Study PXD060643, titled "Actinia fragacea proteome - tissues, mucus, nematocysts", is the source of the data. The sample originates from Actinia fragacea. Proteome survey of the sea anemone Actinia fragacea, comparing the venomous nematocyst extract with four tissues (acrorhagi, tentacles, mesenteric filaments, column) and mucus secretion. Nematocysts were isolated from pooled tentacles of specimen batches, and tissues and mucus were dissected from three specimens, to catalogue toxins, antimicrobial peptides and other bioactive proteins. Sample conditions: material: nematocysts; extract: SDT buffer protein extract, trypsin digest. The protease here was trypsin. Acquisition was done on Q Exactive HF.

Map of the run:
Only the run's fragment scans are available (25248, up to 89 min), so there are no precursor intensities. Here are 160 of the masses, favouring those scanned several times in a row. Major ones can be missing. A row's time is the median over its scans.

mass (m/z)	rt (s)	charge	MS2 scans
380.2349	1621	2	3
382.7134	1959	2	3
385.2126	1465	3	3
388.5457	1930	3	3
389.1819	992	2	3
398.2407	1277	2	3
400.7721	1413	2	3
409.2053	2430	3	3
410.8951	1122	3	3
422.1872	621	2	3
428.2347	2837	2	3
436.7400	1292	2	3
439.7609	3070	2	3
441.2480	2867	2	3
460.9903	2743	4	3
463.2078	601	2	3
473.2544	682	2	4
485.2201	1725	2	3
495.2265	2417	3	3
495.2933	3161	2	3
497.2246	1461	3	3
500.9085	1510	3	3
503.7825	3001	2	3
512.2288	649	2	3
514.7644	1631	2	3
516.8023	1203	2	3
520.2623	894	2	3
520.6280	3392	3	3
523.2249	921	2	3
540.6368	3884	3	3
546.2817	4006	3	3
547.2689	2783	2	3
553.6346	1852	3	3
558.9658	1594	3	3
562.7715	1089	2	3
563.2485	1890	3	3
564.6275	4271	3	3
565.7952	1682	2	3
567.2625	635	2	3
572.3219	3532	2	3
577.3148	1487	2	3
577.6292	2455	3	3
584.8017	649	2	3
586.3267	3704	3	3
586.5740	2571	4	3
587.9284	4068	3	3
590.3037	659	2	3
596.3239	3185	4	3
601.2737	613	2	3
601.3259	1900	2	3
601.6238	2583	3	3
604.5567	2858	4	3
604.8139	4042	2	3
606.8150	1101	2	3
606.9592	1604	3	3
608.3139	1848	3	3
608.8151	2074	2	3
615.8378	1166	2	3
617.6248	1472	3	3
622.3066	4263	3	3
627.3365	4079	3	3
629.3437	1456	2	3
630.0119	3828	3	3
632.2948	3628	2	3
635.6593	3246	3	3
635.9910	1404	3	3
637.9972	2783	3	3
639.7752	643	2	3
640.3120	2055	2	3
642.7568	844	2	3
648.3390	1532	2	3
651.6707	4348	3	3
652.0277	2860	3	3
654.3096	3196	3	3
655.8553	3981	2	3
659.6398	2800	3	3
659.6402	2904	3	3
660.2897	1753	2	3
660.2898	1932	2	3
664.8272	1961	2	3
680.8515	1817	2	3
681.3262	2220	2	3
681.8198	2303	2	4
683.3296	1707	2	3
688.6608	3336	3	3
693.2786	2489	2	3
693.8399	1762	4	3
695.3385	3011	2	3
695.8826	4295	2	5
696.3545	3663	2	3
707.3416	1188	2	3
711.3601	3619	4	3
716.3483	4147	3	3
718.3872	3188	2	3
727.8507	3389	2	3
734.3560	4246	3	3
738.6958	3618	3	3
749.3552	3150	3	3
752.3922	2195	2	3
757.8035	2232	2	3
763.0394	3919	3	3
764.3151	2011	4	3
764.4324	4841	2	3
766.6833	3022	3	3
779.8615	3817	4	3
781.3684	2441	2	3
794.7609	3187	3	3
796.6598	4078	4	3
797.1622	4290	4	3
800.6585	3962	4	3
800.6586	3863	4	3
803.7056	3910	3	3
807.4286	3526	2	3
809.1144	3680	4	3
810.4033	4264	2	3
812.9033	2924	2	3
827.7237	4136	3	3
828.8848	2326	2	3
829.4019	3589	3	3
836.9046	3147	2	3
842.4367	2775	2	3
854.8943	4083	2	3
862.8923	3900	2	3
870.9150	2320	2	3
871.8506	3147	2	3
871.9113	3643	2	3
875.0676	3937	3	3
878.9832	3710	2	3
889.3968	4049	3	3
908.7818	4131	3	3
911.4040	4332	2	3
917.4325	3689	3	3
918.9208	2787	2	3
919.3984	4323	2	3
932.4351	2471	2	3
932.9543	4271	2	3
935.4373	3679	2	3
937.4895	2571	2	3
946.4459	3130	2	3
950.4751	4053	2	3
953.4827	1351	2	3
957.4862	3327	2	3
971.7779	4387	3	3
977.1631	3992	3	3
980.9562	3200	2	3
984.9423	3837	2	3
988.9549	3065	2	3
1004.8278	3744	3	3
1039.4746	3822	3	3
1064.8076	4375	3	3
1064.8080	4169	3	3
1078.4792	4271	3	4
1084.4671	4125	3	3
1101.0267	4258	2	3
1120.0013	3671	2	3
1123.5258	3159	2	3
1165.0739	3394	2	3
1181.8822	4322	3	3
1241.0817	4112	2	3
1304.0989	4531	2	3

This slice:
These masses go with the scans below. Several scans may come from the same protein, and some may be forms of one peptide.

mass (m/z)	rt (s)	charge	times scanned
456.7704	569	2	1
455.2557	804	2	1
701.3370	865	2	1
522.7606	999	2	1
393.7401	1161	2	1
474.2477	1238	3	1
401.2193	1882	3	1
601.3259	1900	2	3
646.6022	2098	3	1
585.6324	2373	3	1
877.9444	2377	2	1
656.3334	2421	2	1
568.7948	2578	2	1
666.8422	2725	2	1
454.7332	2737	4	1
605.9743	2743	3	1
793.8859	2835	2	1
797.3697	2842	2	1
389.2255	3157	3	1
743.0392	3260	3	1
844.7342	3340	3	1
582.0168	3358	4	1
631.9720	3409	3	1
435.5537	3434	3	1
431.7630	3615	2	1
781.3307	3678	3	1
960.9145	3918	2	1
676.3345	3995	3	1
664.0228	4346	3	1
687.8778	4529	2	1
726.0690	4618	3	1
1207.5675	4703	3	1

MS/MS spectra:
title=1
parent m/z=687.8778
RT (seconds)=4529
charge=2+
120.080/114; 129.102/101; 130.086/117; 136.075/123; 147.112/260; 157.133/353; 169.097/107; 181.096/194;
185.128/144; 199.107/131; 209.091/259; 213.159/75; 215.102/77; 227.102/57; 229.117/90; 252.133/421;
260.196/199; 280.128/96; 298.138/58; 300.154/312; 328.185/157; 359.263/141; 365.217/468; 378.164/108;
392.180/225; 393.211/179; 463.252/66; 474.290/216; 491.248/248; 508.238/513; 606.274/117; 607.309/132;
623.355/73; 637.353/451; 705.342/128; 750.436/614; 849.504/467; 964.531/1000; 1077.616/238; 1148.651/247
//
Proposed peptide: EPALDVLYDVIK
Match confidence: confident
Lower-ranked matches: none in contention
From: Eukaryotic translation initiation factor 3 subunit A (LOC116287107, A0A6P8H2E0, Actinia tenebrosa)
Annotated peaks: y1 147.112; y2 260.196; y3 359.263; y4 474.290; y5 637.353; y6 750.436; y7 849.504; y8 964.531; y9 1077.616; y10 1148.651; y11(2+) 623.355; b2 227.102; b3 298.138; y1-H2O 129.102; y1-NH3 130.086; b2-H2O 209.091; b3-H2O 280.128; b4-H2O 393.211; b5-H2O 508.238; b6-H2O 607.309; a2 199.107; internal AL-CO 157.133; internal PA 169.097; internal AL 185.128; internal VL 213.159; internal DV 215.102; internal LD 229.117; internal ALD 300.154; internal LDV 328.185; internal YDV 378.164; internal LYD 392.180; internal DVLY 491.248; imm Y 136.075

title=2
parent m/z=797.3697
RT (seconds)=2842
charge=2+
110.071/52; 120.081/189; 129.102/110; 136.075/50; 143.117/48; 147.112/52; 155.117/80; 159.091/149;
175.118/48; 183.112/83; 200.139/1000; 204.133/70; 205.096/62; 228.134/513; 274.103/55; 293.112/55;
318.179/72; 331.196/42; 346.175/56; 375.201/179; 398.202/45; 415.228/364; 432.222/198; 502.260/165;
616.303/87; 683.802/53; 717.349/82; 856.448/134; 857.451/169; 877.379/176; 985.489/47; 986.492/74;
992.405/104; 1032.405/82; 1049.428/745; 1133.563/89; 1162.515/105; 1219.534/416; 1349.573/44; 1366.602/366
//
Proposed peptide: NIFGIGDC[Carbamidomethyl]TNSPNGK
Match confidence: confident
Lower-ranked matches: none in contention
From: Sulfide:quinone oxidoreductase, mitochondrial (LOC116300013, A0A6P8IDV2, Actinia tenebrosa)
Annotated peaks: y1 147.112; y2 204.133; y3 318.179; y4 415.228; y5 502.260; y6 616.303; y9 992.405; y10 1049.428; y11 1162.515; y12 1219.534; y13 1366.602; y13(2+) 683.802; b2 228.134; b3 375.201; b4 432.222; b7 717.349; b8 877.379; y1-H2O 129.102; y4-NH3 398.202; y10-NH3 1032.405; y13-NH3 1349.573; a2 200.139; internal FG 205.096; imm F 120.081

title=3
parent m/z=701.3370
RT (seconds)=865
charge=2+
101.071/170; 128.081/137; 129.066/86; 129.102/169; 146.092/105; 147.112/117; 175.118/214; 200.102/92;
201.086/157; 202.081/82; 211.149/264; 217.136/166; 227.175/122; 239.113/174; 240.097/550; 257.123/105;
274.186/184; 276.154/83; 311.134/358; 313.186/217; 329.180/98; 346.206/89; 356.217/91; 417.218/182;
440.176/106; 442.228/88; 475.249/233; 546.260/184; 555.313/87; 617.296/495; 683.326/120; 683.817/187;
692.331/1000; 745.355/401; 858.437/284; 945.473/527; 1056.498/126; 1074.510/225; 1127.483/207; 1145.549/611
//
Proposed peptide: QQAESLQAEQNR
Match confidence: confident
Lower-ranked matches: none in contention
From: Eukaryotic translation initiation factor 3 subunit A (LOC116287107, A0A6P8H2E0, Actinia tenebrosa)
Annotated peaks: y1 175.118; y3 417.218; y4 546.260; y5 617.296; y6 745.355; y7 858.437; y8 945.473; y9 1074.510; y10 1145.549; b2 257.123; y9-H2O 1056.498; b2-H2O 239.113; b2-NH3 240.097; b3-NH3 311.134; b4-NH3 440.176; a1 101.071; precursor-H2O(2+) 692.331; internal QA 200.102; internal AE 201.086; internal LQA 313.186; internal SLQ 329.180; internal LQAE 442.228

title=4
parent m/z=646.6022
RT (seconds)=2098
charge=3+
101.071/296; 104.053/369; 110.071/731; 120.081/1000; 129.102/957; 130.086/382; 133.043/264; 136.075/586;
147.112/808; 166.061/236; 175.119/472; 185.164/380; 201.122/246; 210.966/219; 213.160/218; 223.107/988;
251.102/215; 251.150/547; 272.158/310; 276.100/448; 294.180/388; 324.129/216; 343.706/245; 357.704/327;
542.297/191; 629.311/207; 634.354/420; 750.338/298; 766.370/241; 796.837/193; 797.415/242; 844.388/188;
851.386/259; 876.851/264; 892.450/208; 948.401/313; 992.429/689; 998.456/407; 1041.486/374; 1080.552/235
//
Proposed peptide: ANC[Carbamidomethyl]YMDC[Carbamidomethyl]EKYEEAVR
Match confidence: probable
Lower-ranked matches: none in contention
From: DnaJ homolog subfamily C member 7-like (LOC116297366, A0A6P8I1P4, Actinia tenebrosa)
Annotated peaks: y1 175.119; y6 766.370; y12(2+) 796.837; y13(2+) 876.851; imm M 104.053; imm C(cam) 133.043; imm Y 136.075

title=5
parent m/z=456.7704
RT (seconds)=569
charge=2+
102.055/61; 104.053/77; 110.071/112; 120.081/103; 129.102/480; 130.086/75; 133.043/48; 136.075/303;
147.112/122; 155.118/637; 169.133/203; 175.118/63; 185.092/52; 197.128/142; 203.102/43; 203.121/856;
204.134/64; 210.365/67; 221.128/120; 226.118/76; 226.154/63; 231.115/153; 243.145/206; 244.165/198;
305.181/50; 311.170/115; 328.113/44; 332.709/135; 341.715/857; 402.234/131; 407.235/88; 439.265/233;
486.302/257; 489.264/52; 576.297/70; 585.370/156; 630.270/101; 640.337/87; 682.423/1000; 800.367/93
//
Proposed peptide: VMPVNKPK
Match confidence: confident
Lower-ranked matches: none in contention
From: 60S ribosomal protein L32 (LOC116296352, A0A6P8HXZ4, Actinia tenebrosa)
Annotated peaks: y1 147.112; y2 244.165; y4 486.302; y5 585.370; y6 682.423; y6(2+) 341.715; y7(2+) 407.235; b2 231.115; y1-H2O 129.102; y1-NH3 130.086; y2-H2O 226.154; a2 203.121; internal PV-CO 169.133; internal PV 197.128; internal NK 243.145; internal PVN 311.170; internal PVNK 439.265; imm M 104.053

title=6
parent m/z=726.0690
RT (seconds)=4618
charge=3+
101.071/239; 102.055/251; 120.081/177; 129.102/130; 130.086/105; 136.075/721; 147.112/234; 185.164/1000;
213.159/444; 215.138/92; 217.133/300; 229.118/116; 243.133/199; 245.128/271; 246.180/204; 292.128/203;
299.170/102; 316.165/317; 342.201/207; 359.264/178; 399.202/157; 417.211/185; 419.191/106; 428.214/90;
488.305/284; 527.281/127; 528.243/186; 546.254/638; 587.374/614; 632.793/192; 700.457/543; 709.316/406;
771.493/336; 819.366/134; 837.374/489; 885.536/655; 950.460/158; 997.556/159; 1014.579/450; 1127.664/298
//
Proposed peptide: LVPFATEYQLENAIVEIVK
Match confidence: confident
Lower-ranked matches: none in contention
From: Eukaryotic translation initiation factor 3 subunit A (LOC116287107, A0A6P8H2E0, Actinia tenebrosa)
Annotated peaks: y1 147.112; y2 246.180; y3 359.264; y4 488.305; y5 587.374; y6 700.457; y7 771.493; y8 885.536; y9 1014.579; y10 1127.664; b2 213.159; y1-H2O 129.102; y1-NH3 130.086; y9-NH3 997.556; a2 185.164; internal LE-CO 215.138; internal PF-CO 217.133; internal VE 229.118; internal LE 243.133; internal PF 245.128; internal YQ 292.128; internal NAI 299.170; internal PFA 316.165; internal IVE 342.201; internal PFAT 417.211; internal LENA 428.214; internal PFATE 546.254; internal PFATEY 709.316; imm Q 101.071; imm E 102.055; imm F 120.081; imm Y 136.075

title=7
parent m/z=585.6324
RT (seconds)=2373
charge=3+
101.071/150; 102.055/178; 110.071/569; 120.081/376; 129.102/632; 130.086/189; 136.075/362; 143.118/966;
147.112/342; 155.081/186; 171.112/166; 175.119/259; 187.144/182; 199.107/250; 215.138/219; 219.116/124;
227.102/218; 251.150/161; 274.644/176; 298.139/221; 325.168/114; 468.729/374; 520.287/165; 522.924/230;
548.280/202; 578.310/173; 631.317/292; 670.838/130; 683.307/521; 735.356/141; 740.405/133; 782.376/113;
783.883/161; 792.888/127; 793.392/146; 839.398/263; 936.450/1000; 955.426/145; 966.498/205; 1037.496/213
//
Proposed peptide: GLPEALHTPGVGSNYSR
Match confidence: probable
Lower-ranked matches: none in contention
From: Sulfide:quinone oxidoreductase, mitochondrial (LOC116300013, A0A6P8IDV2, Actinia tenebrosa)
Annotated peaks: y1 175.119; y6 683.307; y7 782.376; y8 839.398; y9 936.450; y9(2+) 468.729; y10 1037.496; y15(2+) 792.888; b2 171.112; y13-H2O(2+) 670.838; y14-H2O(2+) 735.356; y15-H2O(2+) 783.883; a2 143.118; internal PG 155.081; internal TP 199.107; internal PE 227.102; internal LH 251.150; internal PEA 298.139; internal PEALH 548.280; imm E 102.055; imm H 110.071; imm Y 136.075; y15(2+)+i 793.392

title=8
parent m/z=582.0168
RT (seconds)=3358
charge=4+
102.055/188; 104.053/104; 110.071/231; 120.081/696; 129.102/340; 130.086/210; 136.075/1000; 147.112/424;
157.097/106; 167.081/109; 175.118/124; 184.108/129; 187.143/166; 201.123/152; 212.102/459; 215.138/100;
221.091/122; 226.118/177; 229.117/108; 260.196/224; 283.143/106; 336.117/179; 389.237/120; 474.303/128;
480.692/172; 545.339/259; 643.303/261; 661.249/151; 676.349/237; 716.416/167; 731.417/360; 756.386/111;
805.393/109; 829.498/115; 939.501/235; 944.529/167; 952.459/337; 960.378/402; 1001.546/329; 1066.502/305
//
Proposed peptide: DANKDVIVEFYAPW[Oxidation]C[Carbamidomethyl]GHC[Carbamidomethyl]K
Match confidence: unlikely
Lower-ranked matches: DANKDVIVEFYAP[Oxidation]WC[Carbamidomethyl]GHC[Carbamidomethyl]K (unlikely)
Positional isomers that this scan does not fully resolve.
From: protein disulfide-isomerase (LOC116305384, A0A6P8IV09, Actinia tenebrosa), if the peptide is right
Annotated peaks for the leading candidate: y1 147.112; y5 661.249; y5(3+) 221.091; y7 960.378; y7(2+) 480.692; b6 643.303; b7 756.386; y1-H2O 129.102; y1-NH3 130.086; internal VE-CO 201.123; internal VE 229.117; imm E 102.055; imm H 110.071; imm F 120.081; imm Y 136.075

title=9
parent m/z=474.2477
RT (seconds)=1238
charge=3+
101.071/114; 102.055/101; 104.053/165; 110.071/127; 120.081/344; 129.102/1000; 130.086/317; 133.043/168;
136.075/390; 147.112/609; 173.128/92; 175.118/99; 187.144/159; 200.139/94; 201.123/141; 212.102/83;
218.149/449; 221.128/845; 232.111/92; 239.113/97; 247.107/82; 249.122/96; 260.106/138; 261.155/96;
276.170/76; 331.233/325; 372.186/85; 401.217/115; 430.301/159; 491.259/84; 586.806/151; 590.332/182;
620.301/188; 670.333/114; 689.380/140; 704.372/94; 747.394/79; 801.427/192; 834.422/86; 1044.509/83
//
Proposed peptide: TFKNEPNC[Carbamidomethyl]VIAK
Match confidence: confident
Lower-ranked matches: none in contention
From: protein disulfide-isomerase (LOC116305384, A0A6P8IV09, Actinia tenebrosa)
Annotated peaks: y1 147.112; y2 218.149; y3 331.233; y4 430.301; y5 590.332; y6 704.372; y7 801.427; y7(2+) 401.217; y9 1044.509; y10(2+) 586.806; b2 249.122; b4 491.259; b5 620.301; y1-H2O 129.102; y1-NH3 130.086; y2-H2O 200.139; y2-NH3 201.123; a2 221.128; internal PN 212.102; internal C[Carbamidomethyl]V-CO 232.111; internal C[Carbamidomethyl]V 260.106; internal FK 276.170; internal KNE 372.186; imm E 102.055; imm F 120.081; imm C(cam) 133.043

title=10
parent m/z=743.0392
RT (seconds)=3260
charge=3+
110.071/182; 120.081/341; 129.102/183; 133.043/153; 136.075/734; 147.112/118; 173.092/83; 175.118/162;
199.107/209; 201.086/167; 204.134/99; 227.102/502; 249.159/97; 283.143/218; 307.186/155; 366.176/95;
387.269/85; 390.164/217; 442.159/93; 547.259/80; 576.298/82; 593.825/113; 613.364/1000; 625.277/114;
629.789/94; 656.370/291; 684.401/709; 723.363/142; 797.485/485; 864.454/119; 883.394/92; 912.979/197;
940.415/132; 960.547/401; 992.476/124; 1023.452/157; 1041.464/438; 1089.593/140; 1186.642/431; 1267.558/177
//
Proposed peptide: KGTTSTFC[Carbamidomethyl]GTPEYLAPEVLR
Match confidence: confident
Lower-ranked matches: none in contention
From: Serine/threonine-protein kinase Sgk1-like isoform X1 (LOC116294059, A0A6P8HQR3, Actinia tenebrosa)
Annotated peaks: y1 175.118; y3 387.269; y5 613.364; y5(2+) 307.186; y6 684.401; y7 797.485; y8 960.547; y9 1089.593; y10 1186.642; y10(2+) 593.825; b6 576.298; b7 723.363; b8 883.394; b9 940.415; b10 1041.464; b12 1267.558; b10-H2O 1023.452; b12-H2O(2+) 625.277; internal TP 199.107; internal PE 227.102; internal PEY 390.164; imm F 120.081; imm C(cam) 133.043; imm Y 136.075

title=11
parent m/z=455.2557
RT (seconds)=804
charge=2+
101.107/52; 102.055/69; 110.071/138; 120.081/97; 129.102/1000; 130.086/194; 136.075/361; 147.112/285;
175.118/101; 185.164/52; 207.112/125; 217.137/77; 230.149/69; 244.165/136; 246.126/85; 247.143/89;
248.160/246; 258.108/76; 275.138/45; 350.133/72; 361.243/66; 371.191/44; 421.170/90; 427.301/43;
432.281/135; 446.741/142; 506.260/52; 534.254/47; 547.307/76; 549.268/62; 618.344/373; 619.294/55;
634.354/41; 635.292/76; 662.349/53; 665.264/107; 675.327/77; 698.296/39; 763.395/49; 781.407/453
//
Proposed peptide: KYADALTK
Match confidence: confident
Lower-ranked matches: none in contention
From: Sulfide:quinone oxidoreductase, mitochondrial (LOC116300013, A0A6P8IDV2, Actinia tenebrosa)
Annotated peaks: y1 147.112; y2 248.160; y3 361.243; y4 432.281; y5 547.307; y6 618.344; y7 781.407; b5 549.268; b5(2+) 275.138; b6 662.349; b7 763.395; y1-H2O 129.102; y1-NH3 130.086; y2-H2O 230.149; a1 101.107; a6 634.354; precursor-NH3(2+) 446.741; internal ADA 258.108; internal YAD 350.133; internal ADAL 371.191; internal YADA 421.170; imm Y 136.075

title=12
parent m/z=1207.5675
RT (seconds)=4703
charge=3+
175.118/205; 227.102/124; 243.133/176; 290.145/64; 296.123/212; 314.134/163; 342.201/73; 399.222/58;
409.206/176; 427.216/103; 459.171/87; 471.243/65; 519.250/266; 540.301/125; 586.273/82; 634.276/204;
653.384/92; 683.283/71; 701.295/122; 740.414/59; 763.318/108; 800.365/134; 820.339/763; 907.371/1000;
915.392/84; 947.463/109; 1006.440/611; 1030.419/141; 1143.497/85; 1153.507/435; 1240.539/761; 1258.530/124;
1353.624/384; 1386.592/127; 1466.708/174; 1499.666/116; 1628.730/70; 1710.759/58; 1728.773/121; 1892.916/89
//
Proposed peptide: LEVEDDVDDLDQIQTPESLLLSFVSGEDTQDR
Match confidence: confident
Lower-ranked matches: none in contention
From: Eukaryotic translation initiation factor 3 subunit A (LOC116287107, A0A6P8H2E0, Actinia tenebrosa)
Annotated peaks: y1 175.118; y2 290.145; y4 519.250; y5 634.276; y6 763.318; y7 820.339; y8 907.371; y9 1006.440; y10 1153.507; y11 1240.539; y12 1353.624; y13 1466.708; y17 1892.916; b2 243.133; b3 342.201; b4 471.243; b5 586.273; b6 701.295; b7 800.365; b8 915.392; b9 1030.419; b10 1143.497; b11 1258.530; b12 1386.592; b13 1499.666; b15 1728.773; b6-H2O 683.283; b15-H2O 1710.759; internal PE 227.102; internal PES-H2O 296.123; internal PES 314.134; internal PESL 427.216; internal VEDD 459.171; internal PESLL 540.301; internal PESLLL 653.384

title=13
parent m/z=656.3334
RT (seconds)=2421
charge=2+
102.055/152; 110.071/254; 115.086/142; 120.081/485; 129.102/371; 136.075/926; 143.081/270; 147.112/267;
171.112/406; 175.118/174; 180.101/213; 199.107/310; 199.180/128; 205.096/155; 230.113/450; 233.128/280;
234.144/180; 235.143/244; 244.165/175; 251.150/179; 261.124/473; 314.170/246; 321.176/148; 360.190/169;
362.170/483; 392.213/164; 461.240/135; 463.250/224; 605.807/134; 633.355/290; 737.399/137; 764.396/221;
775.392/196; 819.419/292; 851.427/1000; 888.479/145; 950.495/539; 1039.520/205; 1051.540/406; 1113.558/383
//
Proposed peptide: IM[Oxidation]YITEEQIR
Match confidence: probable
Lower-ranked matches: none in contention
From: Sulfide:quinone oxidoreductase, mitochondrial (LOC116300013, A0A6P8IDV2, Actinia tenebrosa)
Annotated peaks: y1 175.118; y6 775.392; y7 888.479; y8 1051.540; b2 261.124; b3-CH4SO 360.190; imm E 102.055; imm Y 136.075

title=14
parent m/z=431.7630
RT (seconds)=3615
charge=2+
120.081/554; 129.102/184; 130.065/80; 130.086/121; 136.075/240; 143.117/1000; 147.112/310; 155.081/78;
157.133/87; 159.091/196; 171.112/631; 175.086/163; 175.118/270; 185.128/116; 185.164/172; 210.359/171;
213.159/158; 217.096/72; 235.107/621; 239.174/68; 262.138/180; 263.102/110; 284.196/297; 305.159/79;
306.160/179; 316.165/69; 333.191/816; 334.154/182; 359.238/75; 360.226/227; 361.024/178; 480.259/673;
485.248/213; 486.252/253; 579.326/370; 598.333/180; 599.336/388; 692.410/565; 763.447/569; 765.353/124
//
Proposed peptide: VALVFWK
Match confidence: confident
Lower-ranked matches: none in contention
From: Eukaryotic translation initiation factor 3 subunit A (LOC116287107, A0A6P8H2E0, Actinia tenebrosa)
Annotated peaks: y1 147.112; y2 333.191; y3 480.259; y4 579.326; y5 692.410; y6 763.447; b2 171.112; b3 284.196; y1-H2O 129.102; y1-NH3 130.086; y2-NH3 316.165; a2 143.117; internal AL-CO 157.133; internal AL 185.128; internal LV-CO 185.164; internal LV 213.159; internal FW-CO 306.160; internal FW 334.154; internal LVF 360.226; imm F 120.081; imm W 159.091

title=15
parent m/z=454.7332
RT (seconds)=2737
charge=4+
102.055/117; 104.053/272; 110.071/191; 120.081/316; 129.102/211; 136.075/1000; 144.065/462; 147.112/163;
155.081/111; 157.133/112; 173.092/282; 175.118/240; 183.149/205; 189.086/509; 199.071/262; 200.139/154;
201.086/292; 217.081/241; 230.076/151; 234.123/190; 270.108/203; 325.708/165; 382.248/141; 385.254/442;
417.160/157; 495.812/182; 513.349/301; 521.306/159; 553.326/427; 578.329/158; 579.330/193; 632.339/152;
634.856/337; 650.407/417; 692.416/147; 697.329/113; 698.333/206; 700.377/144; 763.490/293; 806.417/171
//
Proposed peptide: DTAEMYDNILHKPLR
Match confidence: confident
Lower-ranked matches: none in contention
From: Serine/threonine-protein kinase Sgk1-like isoform X1 (LOC116294059, A0A6P8HQR3, Actinia tenebrosa)
Annotated peaks: y1 175.118; y3 385.254; y4 513.349; y5 650.407; y5(2+) 325.708; y6 763.490; y6(2+) 382.248; y8(2+) 495.812; y9(2+) 553.326; y10(2+) 634.856; y11(2+) 700.377; b2 217.081; b4 417.160; b2-H2O 199.071; b3-H2O 270.108; a2 189.086; internal TA-H2O 155.081; internal TA 173.092; internal AE 201.086; internal DN 230.076; imm E 102.055; imm M 104.053; imm H 110.071; imm Y 136.075

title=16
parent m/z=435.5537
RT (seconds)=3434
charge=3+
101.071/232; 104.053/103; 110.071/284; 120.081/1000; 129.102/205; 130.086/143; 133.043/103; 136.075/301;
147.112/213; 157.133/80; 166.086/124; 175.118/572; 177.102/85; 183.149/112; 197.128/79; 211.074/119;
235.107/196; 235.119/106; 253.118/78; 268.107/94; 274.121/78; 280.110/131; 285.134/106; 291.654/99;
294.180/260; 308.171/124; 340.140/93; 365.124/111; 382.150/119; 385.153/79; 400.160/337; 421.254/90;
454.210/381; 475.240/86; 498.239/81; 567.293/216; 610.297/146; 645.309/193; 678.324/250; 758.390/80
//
Proposed peptide: DFHPLQLC[Carbamidomethyl]FK
Match confidence: confident
Lower-ranked matches: none in contention
From: Eukaryotic translation initiation factor 3 subunit A (LOC116287107, A0A6P8H2E0, Actinia tenebrosa)
Annotated peaks: y1 147.112; y2 294.180; y3 454.210; y4 567.293; b3 400.160; b5 610.297; y1-H2O 129.102; y1-NH3 130.086; y5-NH3 678.324; b3-H2O 382.150; a2 235.107; internal HP 235.119; internal LC[Carbamidomethyl] 274.121; internal FH 285.134; imm Q 101.071; imm H 110.071; imm F 120.081; imm C(cam) 133.043

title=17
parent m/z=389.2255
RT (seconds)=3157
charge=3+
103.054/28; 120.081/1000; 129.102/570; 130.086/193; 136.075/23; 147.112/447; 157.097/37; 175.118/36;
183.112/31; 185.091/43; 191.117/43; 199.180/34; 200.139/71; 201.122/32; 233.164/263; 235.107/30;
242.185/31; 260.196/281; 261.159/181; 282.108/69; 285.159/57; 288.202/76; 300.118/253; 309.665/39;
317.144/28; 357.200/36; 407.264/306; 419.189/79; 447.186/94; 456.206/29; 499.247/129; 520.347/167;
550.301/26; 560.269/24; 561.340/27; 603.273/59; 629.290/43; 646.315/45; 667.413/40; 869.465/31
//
Proposed peptide: AKPSDFLFLK
Match confidence: confident
Lower-ranked matches: none in contention
From: Serine/threonine-protein kinase Sgk1-like isoform X1 (LOC116294059, A0A6P8HQR3, Actinia tenebrosa)
Annotated peaks: y1 147.112; y2 260.196; y3 407.264; y4 520.347; y5 667.413; y7 869.465; b2 200.139; b5 499.247; b6 646.315; y1-H2O 129.102; y1-NH3 130.086; y2-H2O 242.185; b2-NH3 183.112; b6-NH3 629.290; internal PS-CO 157.097; internal PS 185.091; internal FL-CO 233.164; internal FL 261.159; internal PSD-H2O 282.108; internal PSD 300.118; internal PSDF 447.186; internal PSDFL 560.269; imm F 120.081

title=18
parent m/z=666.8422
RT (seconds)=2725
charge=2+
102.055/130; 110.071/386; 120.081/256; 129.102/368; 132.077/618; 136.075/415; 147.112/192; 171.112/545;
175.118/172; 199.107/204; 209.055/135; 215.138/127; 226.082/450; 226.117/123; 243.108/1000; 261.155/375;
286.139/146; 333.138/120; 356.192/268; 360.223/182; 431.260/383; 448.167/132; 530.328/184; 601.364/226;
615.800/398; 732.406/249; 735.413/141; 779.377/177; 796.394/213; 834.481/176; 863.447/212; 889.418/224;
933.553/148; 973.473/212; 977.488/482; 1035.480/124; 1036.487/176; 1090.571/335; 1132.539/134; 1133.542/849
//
Proposed peptide: NQLNMMAVAVNK
Match confidence: confident
Lower-ranked matches: none in contention
From: Eukaryotic translation initiation factor 3 subunit A (LOC116287107, A0A6P8H2E0, Actinia tenebrosa)
Annotated peaks: y1 147.112; y2 261.155; y3 360.223; y4 431.260; y5 530.328; y6 601.364; y7 732.406; y8 863.447; y9 977.488; y10 1090.571; b2 243.108; b3 356.192; y1-H2O 129.102; b2-NH3 226.082; internal AV 171.112; internal NMMA 448.167

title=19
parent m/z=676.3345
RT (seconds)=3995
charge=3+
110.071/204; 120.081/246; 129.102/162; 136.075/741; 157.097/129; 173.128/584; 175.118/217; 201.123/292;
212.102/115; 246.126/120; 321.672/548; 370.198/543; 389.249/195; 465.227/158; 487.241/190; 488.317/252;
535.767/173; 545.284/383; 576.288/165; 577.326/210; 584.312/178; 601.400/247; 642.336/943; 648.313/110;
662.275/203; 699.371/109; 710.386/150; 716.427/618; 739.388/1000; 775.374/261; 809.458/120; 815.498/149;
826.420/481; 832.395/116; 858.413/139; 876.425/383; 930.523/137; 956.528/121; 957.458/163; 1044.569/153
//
Proposed peptide: YDFLHVTPPMSPPPC[Carbamidomethyl]LR
Match confidence: confident
Lower-ranked matches: none in contention
From: Sulfide:quinone oxidoreductase, mitochondrial (LOC116300013, A0A6P8IDV2, Actinia tenebrosa)
Annotated peaks: y1 175.118; y4 545.284; y5 642.336; y5(2+) 321.672; y6 739.388; y6(2+) 370.198; y7 826.420; y8 957.458; y10(2+) 576.288; b6 775.374; b7 876.425; b8(2+) 487.241; b9(2+) 535.767; b7-H2O 858.413; internal VT-CO 173.128; internal VT 201.123; imm H 110.071; imm F 120.081; imm Y 136.075

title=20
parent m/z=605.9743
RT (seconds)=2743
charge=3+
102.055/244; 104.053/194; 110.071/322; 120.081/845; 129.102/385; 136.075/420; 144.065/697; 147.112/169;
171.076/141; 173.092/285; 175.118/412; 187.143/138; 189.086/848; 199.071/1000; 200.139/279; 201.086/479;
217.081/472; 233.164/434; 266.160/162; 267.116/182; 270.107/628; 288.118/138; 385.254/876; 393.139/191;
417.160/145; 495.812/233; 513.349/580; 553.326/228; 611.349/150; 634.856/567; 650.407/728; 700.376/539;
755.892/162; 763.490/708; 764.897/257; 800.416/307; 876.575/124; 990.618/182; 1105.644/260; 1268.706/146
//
Same neutral mass as scan 15, at another charge and at about the same time. Recurring here: that scan's y3, y4, y5, y6, y8(2+), y9(2+), y10(2+) and y11(2+).
Proposed peptide: DTAEMYDNILHKPLR
Match confidence: confident
Lower-ranked matches: none in contention
From: Serine/threonine-protein kinase Sgk1-like isoform X1 (LOC116294059, A0A6P8HQR3, Actinia tenebrosa)
Annotated peaks: y1 175.118; y3 385.254; y4 513.349; y5 650.407; y6 763.490; y7 876.575; y8 990.618; y8(2+) 495.812; y9 1105.644; y9(2+) 553.326; y10 1268.706; y10(2+) 634.856; y11(2+) 700.376; y12(2+) 764.897; y13(2+) 800.416; b2 217.081; b3 288.118; b4 417.160; y12-H2O(2+) 755.892; b2-H2O 199.071; b3-H2O 270.107; a2 189.086; internal TA 173.092; internal AE 201.086; internal HK 266.160; internal YDN 393.139; imm E 102.055; imm M 104.053; imm H 110.071; imm Y 136.075

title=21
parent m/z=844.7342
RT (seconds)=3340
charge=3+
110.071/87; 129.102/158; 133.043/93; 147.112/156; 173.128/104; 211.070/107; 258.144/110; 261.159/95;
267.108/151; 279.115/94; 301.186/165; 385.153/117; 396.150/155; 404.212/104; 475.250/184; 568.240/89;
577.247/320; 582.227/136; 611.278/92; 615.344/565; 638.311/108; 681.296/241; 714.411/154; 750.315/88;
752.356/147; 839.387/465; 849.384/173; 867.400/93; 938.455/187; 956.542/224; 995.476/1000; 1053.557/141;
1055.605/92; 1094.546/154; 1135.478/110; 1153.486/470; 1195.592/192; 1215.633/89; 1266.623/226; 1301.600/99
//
Proposed peptide: EHEWVSVDNGIATVGVSNYAQEK
Match confidence: confident
Lower-ranked matches: none in contention
From: Glycine cleavage system H protein (LOC116300604, A0A6P8IEL1, Actinia tenebrosa)
Annotated peaks: y1 147.112; y3 404.212; y4 475.250; y5 638.311; y6 752.356; y7 839.387; y8 938.455; y9 995.476; y10 1094.546; y11 1195.592; y12 1266.623; b2 267.108; b3 396.150; b4 582.227; b5 681.296; b7 867.400; b10 1153.486; b10(2+) 577.247; y1-H2O 129.102; y2-H2O 258.144; b6-H2O 750.315; b7-H2O 849.384; b10-H2O 1135.478; b10-H2O(2+) 568.240; imm H 110.071

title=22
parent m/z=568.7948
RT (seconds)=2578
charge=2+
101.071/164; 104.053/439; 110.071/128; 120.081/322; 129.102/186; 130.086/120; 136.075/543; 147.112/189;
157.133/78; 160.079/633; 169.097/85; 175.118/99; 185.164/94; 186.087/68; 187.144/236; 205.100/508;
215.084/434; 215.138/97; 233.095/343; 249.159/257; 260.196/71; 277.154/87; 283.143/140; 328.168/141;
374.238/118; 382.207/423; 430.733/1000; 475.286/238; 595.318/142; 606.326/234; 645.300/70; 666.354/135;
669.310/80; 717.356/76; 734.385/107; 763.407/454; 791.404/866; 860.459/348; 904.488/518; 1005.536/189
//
Proposed peptide: MTLGQMTNIK
Match confidence: likely
Lower-ranked matches: none in contention
Annotated peaks: y1 147.112; y2 260.196; y3 374.238; y4 475.286; y5 606.326; y6 734.385; y7 791.404; y8 904.488; y9 1005.536; b2 233.095; y1-H2O 129.102; y1-NH3 130.086; y6-NH3 717.356; b2-H2O 215.084; b3-H2O 328.168; a2 205.100; internal GQ 186.087; internal TL-CO 187.144; internal TL 215.138; imm Q 101.071; imm M 104.053

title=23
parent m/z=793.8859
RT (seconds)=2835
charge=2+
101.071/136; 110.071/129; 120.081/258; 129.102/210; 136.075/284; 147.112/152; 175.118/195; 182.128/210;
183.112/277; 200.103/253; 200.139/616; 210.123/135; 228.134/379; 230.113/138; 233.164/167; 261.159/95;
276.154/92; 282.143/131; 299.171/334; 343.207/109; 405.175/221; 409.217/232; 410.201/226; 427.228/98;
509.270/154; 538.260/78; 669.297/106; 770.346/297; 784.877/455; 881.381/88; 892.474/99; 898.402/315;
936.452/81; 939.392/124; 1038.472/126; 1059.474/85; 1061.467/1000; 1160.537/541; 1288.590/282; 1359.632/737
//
Proposed peptide: QVAQVYQTMEFSR
Match confidence: confident
Lower-ranked matches: none in contention
From: Eukaryotic translation initiation factor 3 subunit A (LOC116287107, A0A6P8H2E0, Actinia tenebrosa)
Annotated peaks: y1 175.118; y3 409.217; y4 538.260; y5 669.297; y6 770.346; y7 898.402; y8 1061.467; y9 1160.537; y10 1288.590; y11 1359.632; b2 228.134; b3 299.171; b4 427.228; y7-NH3 881.381; b2-H2O 210.123; b3-NH3 282.143; b4-NH3 410.201; b5-NH3 509.270; a1 101.071; a2 200.139; precursor-H2O(2+) 784.877; internal AQ 200.103; internal QT 230.113; imm F 120.081; imm Y 136.075

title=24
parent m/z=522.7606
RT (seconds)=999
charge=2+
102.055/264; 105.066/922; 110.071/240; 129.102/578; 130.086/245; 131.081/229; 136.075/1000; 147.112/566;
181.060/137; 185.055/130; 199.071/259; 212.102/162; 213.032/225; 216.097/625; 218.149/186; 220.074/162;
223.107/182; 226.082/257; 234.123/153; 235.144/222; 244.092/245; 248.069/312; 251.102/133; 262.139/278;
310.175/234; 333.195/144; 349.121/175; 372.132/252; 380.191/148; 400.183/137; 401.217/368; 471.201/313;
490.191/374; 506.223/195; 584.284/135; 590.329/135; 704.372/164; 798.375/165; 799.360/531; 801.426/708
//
Relative to scan 9, this peptide measures about 376.21 Da lighter. The peaks in common include that scan's y1, y2, y5, y6, y7 and y7(2+). Shifted by that mass: scan 9's b5 to 244.092 (b2 here).
Proposed peptide: NEPNC[Carbamidomethyl]VIAK
Match confidence: confident
Lower-ranked matches: none in contention
From: protein disulfide-isomerase (LOC116305384, A0A6P8IV09, Actinia tenebrosa)
Annotated peaks: y1 147.112; y2 218.149; y5 590.329; y6 704.372; y7 801.426; y7(2+) 401.217; b2 244.092; y1-H2O 129.102; y1-NH3 130.086; b2-H2O 226.082; a2 216.097; internal PNC[Carbamidomethyl] 372.132; internal PNC[Carbamidomethyl]V 471.201; internal PNC[Carbamidomethyl]VI 584.284; imm E 102.055

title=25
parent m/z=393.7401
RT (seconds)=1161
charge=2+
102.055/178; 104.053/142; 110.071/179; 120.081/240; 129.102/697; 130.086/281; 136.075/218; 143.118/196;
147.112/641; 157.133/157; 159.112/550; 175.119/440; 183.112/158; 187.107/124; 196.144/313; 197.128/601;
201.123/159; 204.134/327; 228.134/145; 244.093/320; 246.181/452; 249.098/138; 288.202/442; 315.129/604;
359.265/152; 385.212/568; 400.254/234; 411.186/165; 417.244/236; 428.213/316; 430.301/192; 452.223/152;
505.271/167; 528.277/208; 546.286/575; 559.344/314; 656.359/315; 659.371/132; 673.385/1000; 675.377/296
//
Proposed peptide: INEAIVK
Match confidence: confident
Lower-ranked matches: none in contention
From: Eukaryotic translation initiation factor 3 subunit A (LOC116287107, A0A6P8H2E0, Actinia tenebrosa)
Annotated peaks: y1 147.112; y2 246.181; y3 359.265; y4 430.301; y5 559.344; y6 673.385; b2 228.134; b4 428.213; y1-H2O 129.102; y1-NH3 130.086; y6-NH3 656.359; b4-NH3 411.186; internal NEA 315.129; imm E 102.055

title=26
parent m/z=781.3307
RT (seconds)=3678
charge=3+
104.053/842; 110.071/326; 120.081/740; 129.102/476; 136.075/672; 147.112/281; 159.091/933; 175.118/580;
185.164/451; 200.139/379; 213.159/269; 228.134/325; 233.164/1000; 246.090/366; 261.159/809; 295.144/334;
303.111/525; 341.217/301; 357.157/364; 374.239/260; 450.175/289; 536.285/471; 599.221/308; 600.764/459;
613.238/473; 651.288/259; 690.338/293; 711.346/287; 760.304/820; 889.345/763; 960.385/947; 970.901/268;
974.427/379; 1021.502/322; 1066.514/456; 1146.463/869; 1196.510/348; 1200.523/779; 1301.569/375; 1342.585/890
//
Proposed peptide: MNGVVSDHC[Carbamidomethyl]PVWAEFYC[Carbamidomethyl]DR
Match confidence: confident
Lower-ranked matches: none in contention
From: Endonuclease/exonuclease/phosphatase family domain-containing protein 1 (LOC116292565, A0A6P8HH86, Actinia tenebrosa)
Annotated peaks: y1 175.118; y3 450.175; y4 613.238; y5 760.304; y6 889.345; y7 960.385; y8 1146.463; y10 1342.585; y15(2+) 970.901; b2 246.090; b3 303.111; b11 1196.510; internal C[Carbamidomethyl]PV 357.157; imm M 104.053; imm H 110.071; imm F 120.081; imm Y 136.075; imm W 159.091

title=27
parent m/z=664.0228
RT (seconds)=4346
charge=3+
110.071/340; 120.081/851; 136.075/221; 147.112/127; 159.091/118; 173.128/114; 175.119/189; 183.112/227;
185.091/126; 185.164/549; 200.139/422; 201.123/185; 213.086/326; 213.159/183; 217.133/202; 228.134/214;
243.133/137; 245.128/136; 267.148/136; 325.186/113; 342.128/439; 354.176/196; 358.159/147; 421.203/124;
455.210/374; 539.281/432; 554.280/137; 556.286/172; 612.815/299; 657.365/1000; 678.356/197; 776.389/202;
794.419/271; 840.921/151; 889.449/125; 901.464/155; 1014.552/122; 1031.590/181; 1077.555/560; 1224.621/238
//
Proposed peptide: VLPDELVFPWHPSIGQR
Match confidence: confident
Lower-ranked matches: none in contention
From: Nuclear pore membrane glycoprotein 210-like (LOC116290837, A0A6P8HDP3, Actinia tenebrosa)
Annotated peaks: y1 175.119; y6 657.365; y7 794.419; y9 1077.555; y9(2+) 539.281; y10 1224.621; y10(2+) 612.815; y14(2+) 840.921; y15(2+) 889.449; b2 213.159; b5 554.280; a2 185.164; internal SI-CO 173.128; internal SI-H2O 183.112; internal PS 185.091; internal SI 201.123; internal PD 213.086; internal FP-CO 217.133; internal EL 243.133; internal FP 245.128; internal PDE 342.128; internal DEL 358.159; internal LPDE 455.210; imm H 110.071; imm F 120.081; imm W 159.091

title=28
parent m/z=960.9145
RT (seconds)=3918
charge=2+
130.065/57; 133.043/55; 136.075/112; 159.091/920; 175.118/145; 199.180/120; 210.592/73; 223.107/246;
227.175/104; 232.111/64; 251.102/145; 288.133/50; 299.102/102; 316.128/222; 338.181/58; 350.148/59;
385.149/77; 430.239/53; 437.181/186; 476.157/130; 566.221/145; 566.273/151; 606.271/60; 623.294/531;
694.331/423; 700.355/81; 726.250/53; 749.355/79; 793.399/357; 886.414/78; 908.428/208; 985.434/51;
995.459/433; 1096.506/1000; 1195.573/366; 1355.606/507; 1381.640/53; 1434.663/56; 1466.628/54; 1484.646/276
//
Proposed peptide: SYWEC[Carbamidomethyl]VTSDVAGPMYR
Match confidence: confident
Lower-ranked matches: none in contention
From: Endonuclease/exonuclease/phosphatase family domain-containing protein 1 (LOC116292565, A0A6P8HH86, Actinia tenebrosa)
Annotated peaks: y1 175.118; y2 338.181; y4 566.273; y5 623.294; y6 694.331; y7 793.399; y8 908.428; y9 995.459; y10 1096.506; y11 1195.573; y12 1355.606; y13 1484.646; b2 251.102; b3 437.181; b4 566.221; b5 726.250; y5-NH3 606.271; y13-H2O 1466.628; a2 223.107; internal WE-CO 288.133; internal WE 316.128; internal YW 350.148; internal WEC[Carbamidomethyl] 476.157; imm C(cam) 133.043; imm Y 136.075; imm W 159.091

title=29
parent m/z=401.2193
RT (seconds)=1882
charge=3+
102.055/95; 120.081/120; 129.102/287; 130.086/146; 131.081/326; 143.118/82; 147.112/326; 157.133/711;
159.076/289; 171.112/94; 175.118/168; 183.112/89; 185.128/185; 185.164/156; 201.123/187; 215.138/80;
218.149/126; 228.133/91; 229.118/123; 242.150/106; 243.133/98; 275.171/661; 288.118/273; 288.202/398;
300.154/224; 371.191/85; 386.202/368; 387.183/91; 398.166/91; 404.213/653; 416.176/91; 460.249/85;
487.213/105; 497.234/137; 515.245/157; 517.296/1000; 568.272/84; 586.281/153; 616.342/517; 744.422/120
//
Proposed peptide: SAEVAGAVIEGAK
Match confidence: confident
Lower-ranked matches: none in contention
From: DELTA-actitoxin-Afr1b (P0DUW8, Actinia fragacea)
Annotated peaks: y1 147.112; y2 218.149; y3 275.171; y4 404.213; y5 517.296; y8 744.422; b2 159.076; b3 288.118; b4 387.183; b6 515.245; b7 586.281; y1-H2O 129.102; y1-NH3 130.086; y2-NH3 201.123; y4-H2O 386.202; b6-H2O 497.234; b7-H2O 568.272; a2 131.081; internal VA-CO 143.118; internal VA 171.112; internal IE-CO 215.138; internal VAG 228.133; internal EV 229.118; internal IE 243.133; internal AEV 300.154; internal AEVA 371.191; imm E 102.055

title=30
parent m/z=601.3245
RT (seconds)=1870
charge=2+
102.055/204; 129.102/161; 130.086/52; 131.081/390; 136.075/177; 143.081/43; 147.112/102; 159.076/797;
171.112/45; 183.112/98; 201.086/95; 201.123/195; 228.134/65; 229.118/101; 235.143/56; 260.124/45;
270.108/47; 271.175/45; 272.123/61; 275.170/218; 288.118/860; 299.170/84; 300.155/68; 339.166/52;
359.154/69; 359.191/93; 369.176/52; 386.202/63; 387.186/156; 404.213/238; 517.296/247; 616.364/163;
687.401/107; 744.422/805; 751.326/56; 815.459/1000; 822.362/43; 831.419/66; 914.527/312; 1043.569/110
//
Same neutral mass as scan 29, in a different charge state and at about the same time. Recurring here: scan 29's b2, b3, b4, y1, y3, y4, y5 and y8.
Proposed peptide: SAEVAGAVIEGAK
Match confidence: confident
Lower-ranked matches: none in contention
From: DELTA-actitoxin-Afr1b (P0DUW8, Actinia fragacea)
Annotated peaks: y1 147.112; y3 275.170; y4 404.213; y5 517.296; y6 616.364; y7 687.401; y8 744.422; y9 815.459; y10 914.527; y11 1043.569; b2 159.076; b3 288.118; b4 387.186; y1-H2O 129.102; y1-NH3 130.086; y2-NH3 201.123; y4-H2O 386.202; b3-H2O 270.108; b4-H2O 369.176; a2 131.081; a3 260.124; a4 359.191; internal VA 171.112; internal AE 201.086; internal VAG 228.134; internal EV 229.118; internal VAGA 299.170; internal AEV 300.155; imm E 102.055

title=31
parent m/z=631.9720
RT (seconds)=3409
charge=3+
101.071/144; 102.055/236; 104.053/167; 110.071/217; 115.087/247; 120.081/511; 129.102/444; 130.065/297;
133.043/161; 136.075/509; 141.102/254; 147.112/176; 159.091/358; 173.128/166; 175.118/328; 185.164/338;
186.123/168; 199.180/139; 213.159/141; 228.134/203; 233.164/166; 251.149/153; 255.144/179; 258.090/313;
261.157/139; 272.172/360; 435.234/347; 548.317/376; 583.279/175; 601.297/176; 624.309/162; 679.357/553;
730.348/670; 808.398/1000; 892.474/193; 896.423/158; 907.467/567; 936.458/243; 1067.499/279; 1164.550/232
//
Proposed peptide: unassigned

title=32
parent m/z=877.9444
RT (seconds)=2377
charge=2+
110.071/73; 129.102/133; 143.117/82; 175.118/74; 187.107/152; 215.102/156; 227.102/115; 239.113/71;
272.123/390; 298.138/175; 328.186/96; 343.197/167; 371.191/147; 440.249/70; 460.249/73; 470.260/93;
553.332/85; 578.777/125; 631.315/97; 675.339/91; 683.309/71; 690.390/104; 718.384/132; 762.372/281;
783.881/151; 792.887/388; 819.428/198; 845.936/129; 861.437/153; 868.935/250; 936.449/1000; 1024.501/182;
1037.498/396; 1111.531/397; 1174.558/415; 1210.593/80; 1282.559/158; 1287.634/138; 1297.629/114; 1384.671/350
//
The same neutral mass as scan 7, at another charge and at about the same time. Shared peaks include that scan's y1, y6, y9, y10 and y15(2+).
Proposed peptide: GLPEALHTPGVGSNYSR
Match confidence: probable
Lower-ranked matches: none in contention
From: Sulfide:quinone oxidoreductase, mitochondrial (LOC116300013, A0A6P8IDV2, Actinia tenebrosa)
Annotated peaks: y1 175.118; y6 683.309; y9 936.449; y10 1037.498; y11 1174.558; y12 1287.634; y15(2+) 792.887; b7 718.384; b8 819.428; y11-H2O(2+) 578.777; y15-H2O(2+) 783.881; a2 143.117; a7 690.390; precursor-H2O(2+) 868.935; internal PE 227.102; internal HT 239.113; internal PEA 298.138; imm H 110.071

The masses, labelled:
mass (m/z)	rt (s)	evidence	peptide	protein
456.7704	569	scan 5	VMPVNKPK	60S ribosomal protein L32 (A0A6P8HXZ4)
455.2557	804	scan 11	KYADALTK	Sulfide:quinone oxidoreductase, mitochondrial (A0A6P8IDV2)
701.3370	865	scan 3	QQAESLQAEQNR	Eukaryotic translation initiation factor 3 subunit A (A0A6P8H2E0)
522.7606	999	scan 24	NEPNC[Carbamidomethyl]VIAK	protein disulfide-isomerase (A0A6P8IV09)
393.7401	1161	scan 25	INEAIVK	Eukaryotic translation initiation factor 3 subunit A (A0A6P8H2E0)
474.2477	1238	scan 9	TFKNEPNC[Carbamidomethyl]VIAK	protein disulfide-isomerase (A0A6P8IV09)
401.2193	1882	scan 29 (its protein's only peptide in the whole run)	SAEVAGAVIEGAK	DELTA-actitoxin-Afr1b (P0DUW8) (rests on one peptide)
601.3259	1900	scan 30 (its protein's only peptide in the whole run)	SAEVAGAVIEGAK	DELTA-actitoxin-Afr1b (P0DUW8) (rests on one peptide)
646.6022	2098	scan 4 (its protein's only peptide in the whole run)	ANC[Carbamidomethyl]YMDC[Carbamidomethyl]EKYEEAVR	DnaJ homolog subfamily C member 7-like (A0A6P8I1P4) (rests on one peptide)
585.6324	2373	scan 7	GLPEALHTPGVGSNYSR	Sulfide:quinone oxidoreductase, mitochondrial (A0A6P8IDV2)
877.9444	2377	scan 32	GLPEALHTPGVGSNYSR	Sulfide:quinone oxidoreductase, mitochondrial (A0A6P8IDV2)
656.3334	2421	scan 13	IM[Oxidation]YITEEQIR	Sulfide:quinone oxidoreductase, mitochondrial (A0A6P8IDV2)
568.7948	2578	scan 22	MTLGQMTNIK (uncertain)	-
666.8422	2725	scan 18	NQLNMMAVAVNK	Eukaryotic translation initiation factor 3 subunit A (A0A6P8H2E0)
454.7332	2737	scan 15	DTAEMYDNILHKPLR	Serine/threonine-protein kinase Sgk1-like isoform X1 (A0A6P8HQR3)
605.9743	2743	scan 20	DTAEMYDNILHKPLR	Serine/threonine-protein kinase Sgk1-like isoform X1 (A0A6P8HQR3)
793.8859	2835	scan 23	QVAQVYQTMEFSR	Eukaryotic translation initiation factor 3 subunit A (A0A6P8H2E0)
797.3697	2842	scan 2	NIFGIGDC[Carbamidomethyl]TNSPNGK	Sulfide:quinone oxidoreductase, mitochondrial (A0A6P8IDV2)
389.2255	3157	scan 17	AKPSDFLFLK	Serine/threonine-protein kinase Sgk1-like isoform X1 (A0A6P8HQR3)
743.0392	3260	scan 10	KGTTSTFC[Carbamidomethyl]GTPEYLAPEVLR	Serine/threonine-protein kinase Sgk1-like isoform X1 (A0A6P8HQR3)
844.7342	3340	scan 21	EHEWVSVDNGIATVGVSNYAQEK	Glycine cleavage system H protein (A0A6P8IEL1)
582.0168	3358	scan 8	DANKDVIVEFYAPW[Oxidation]C[Carbamidomethyl]GHC[Carbamidomethyl]K (only a guess)	protein disulfide-isomerase (A0A6P8IV09), if the peptide is right
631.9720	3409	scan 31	unlabelled	-
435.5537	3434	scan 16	DFHPLQLC[Carbamidomethyl]FK	Eukaryotic translation initiation factor 3 subunit A (A0A6P8H2E0)
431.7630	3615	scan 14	VALVFWK	Eukaryotic translation initiation factor 3 subunit A (A0A6P8H2E0)
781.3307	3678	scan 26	MNGVVSDHC[Carbamidomethyl]PVWAEFYC[Carbamidomethyl]DR	Endonuclease/exonuclease/phosphatase family domain-containing protein 1 (A0A6P8HH86)
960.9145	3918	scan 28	SYWEC[Carbamidomethyl]VTSDVAGPMYR	Endonuclease/exonuclease/phosphatase family domain-containing protein 1 (A0A6P8HH86)
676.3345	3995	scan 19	YDFLHVTPPMSPPPC[Carbamidomethyl]LR	Sulfide:quinone oxidoreductase, mitochondrial (A0A6P8IDV2)
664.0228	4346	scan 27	VLPDELVFPWHPSIGQR	Nuclear pore membrane glycoprotein 210-like (A0A6P8HDP3)
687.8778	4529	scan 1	EPALDVLYDVIK	Eukaryotic translation initiation factor 3 subunit A (A0A6P8H2E0)
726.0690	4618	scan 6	LVPFATEYQLENAIVEIVK	Eukaryotic translation initiation factor 3 subunit A (A0A6P8H2E0)
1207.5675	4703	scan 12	LEVEDDVDDLDQIQTPESLLLSFVSGEDTQDR	Eukaryotic translation initiation factor 3 subunit A (A0A6P8H2E0)

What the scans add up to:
- Scans 1, 3, 6, 12, 14, 16, 18, 23 and 25: 9 peptides of Eukaryotic translation initiation factor 3 subunit A (LOC116287107, A0A6P8H2E0, Actinia tenebrosa). These scans cover residues 25-36, 111-142, 281-287, 399-408, 442-454, 458-476, 521-532, 600-611 and 733-739 of its 1192 residues.
- Scans 2, 7, 11, 13, 19 and 32: 5 peptides of Sulfide:quinone oxidoreductase, mitochondrial (LOC116300013, A0A6P8IDV2, Actinia tenebrosa). These scans cover residues 170-186, 222-231, 255-262, 307-323 and 348-362 of its 469 residues.
- Scans 9 and 24: 2 peptides of protein disulfide-isomerase (LOC116305384, A0A6P8IV09, Actinia tenebrosa). These scans cover residues 187-198 of its 364 residues. Scan 8 may belong here too.
- Scans 10, 15, 17 and 20: 3 peptides of Serine/threonine-protein kinase Sgk1-like isoform X1 (LOC116294059, A0A6P8HQR3, Actinia tenebrosa). These scans cover residues 155-164, 313-332 and 363-377 of its 496 residues.
- Scans 26 and 28: 2 peptides of Endonuclease/exonuclease/phosphatase family domain-containing protein 1 (LOC116292565, A0A6P8HH86, Actinia tenebrosa). These scans cover residues 313-328 and 503-521 of its 543 residues.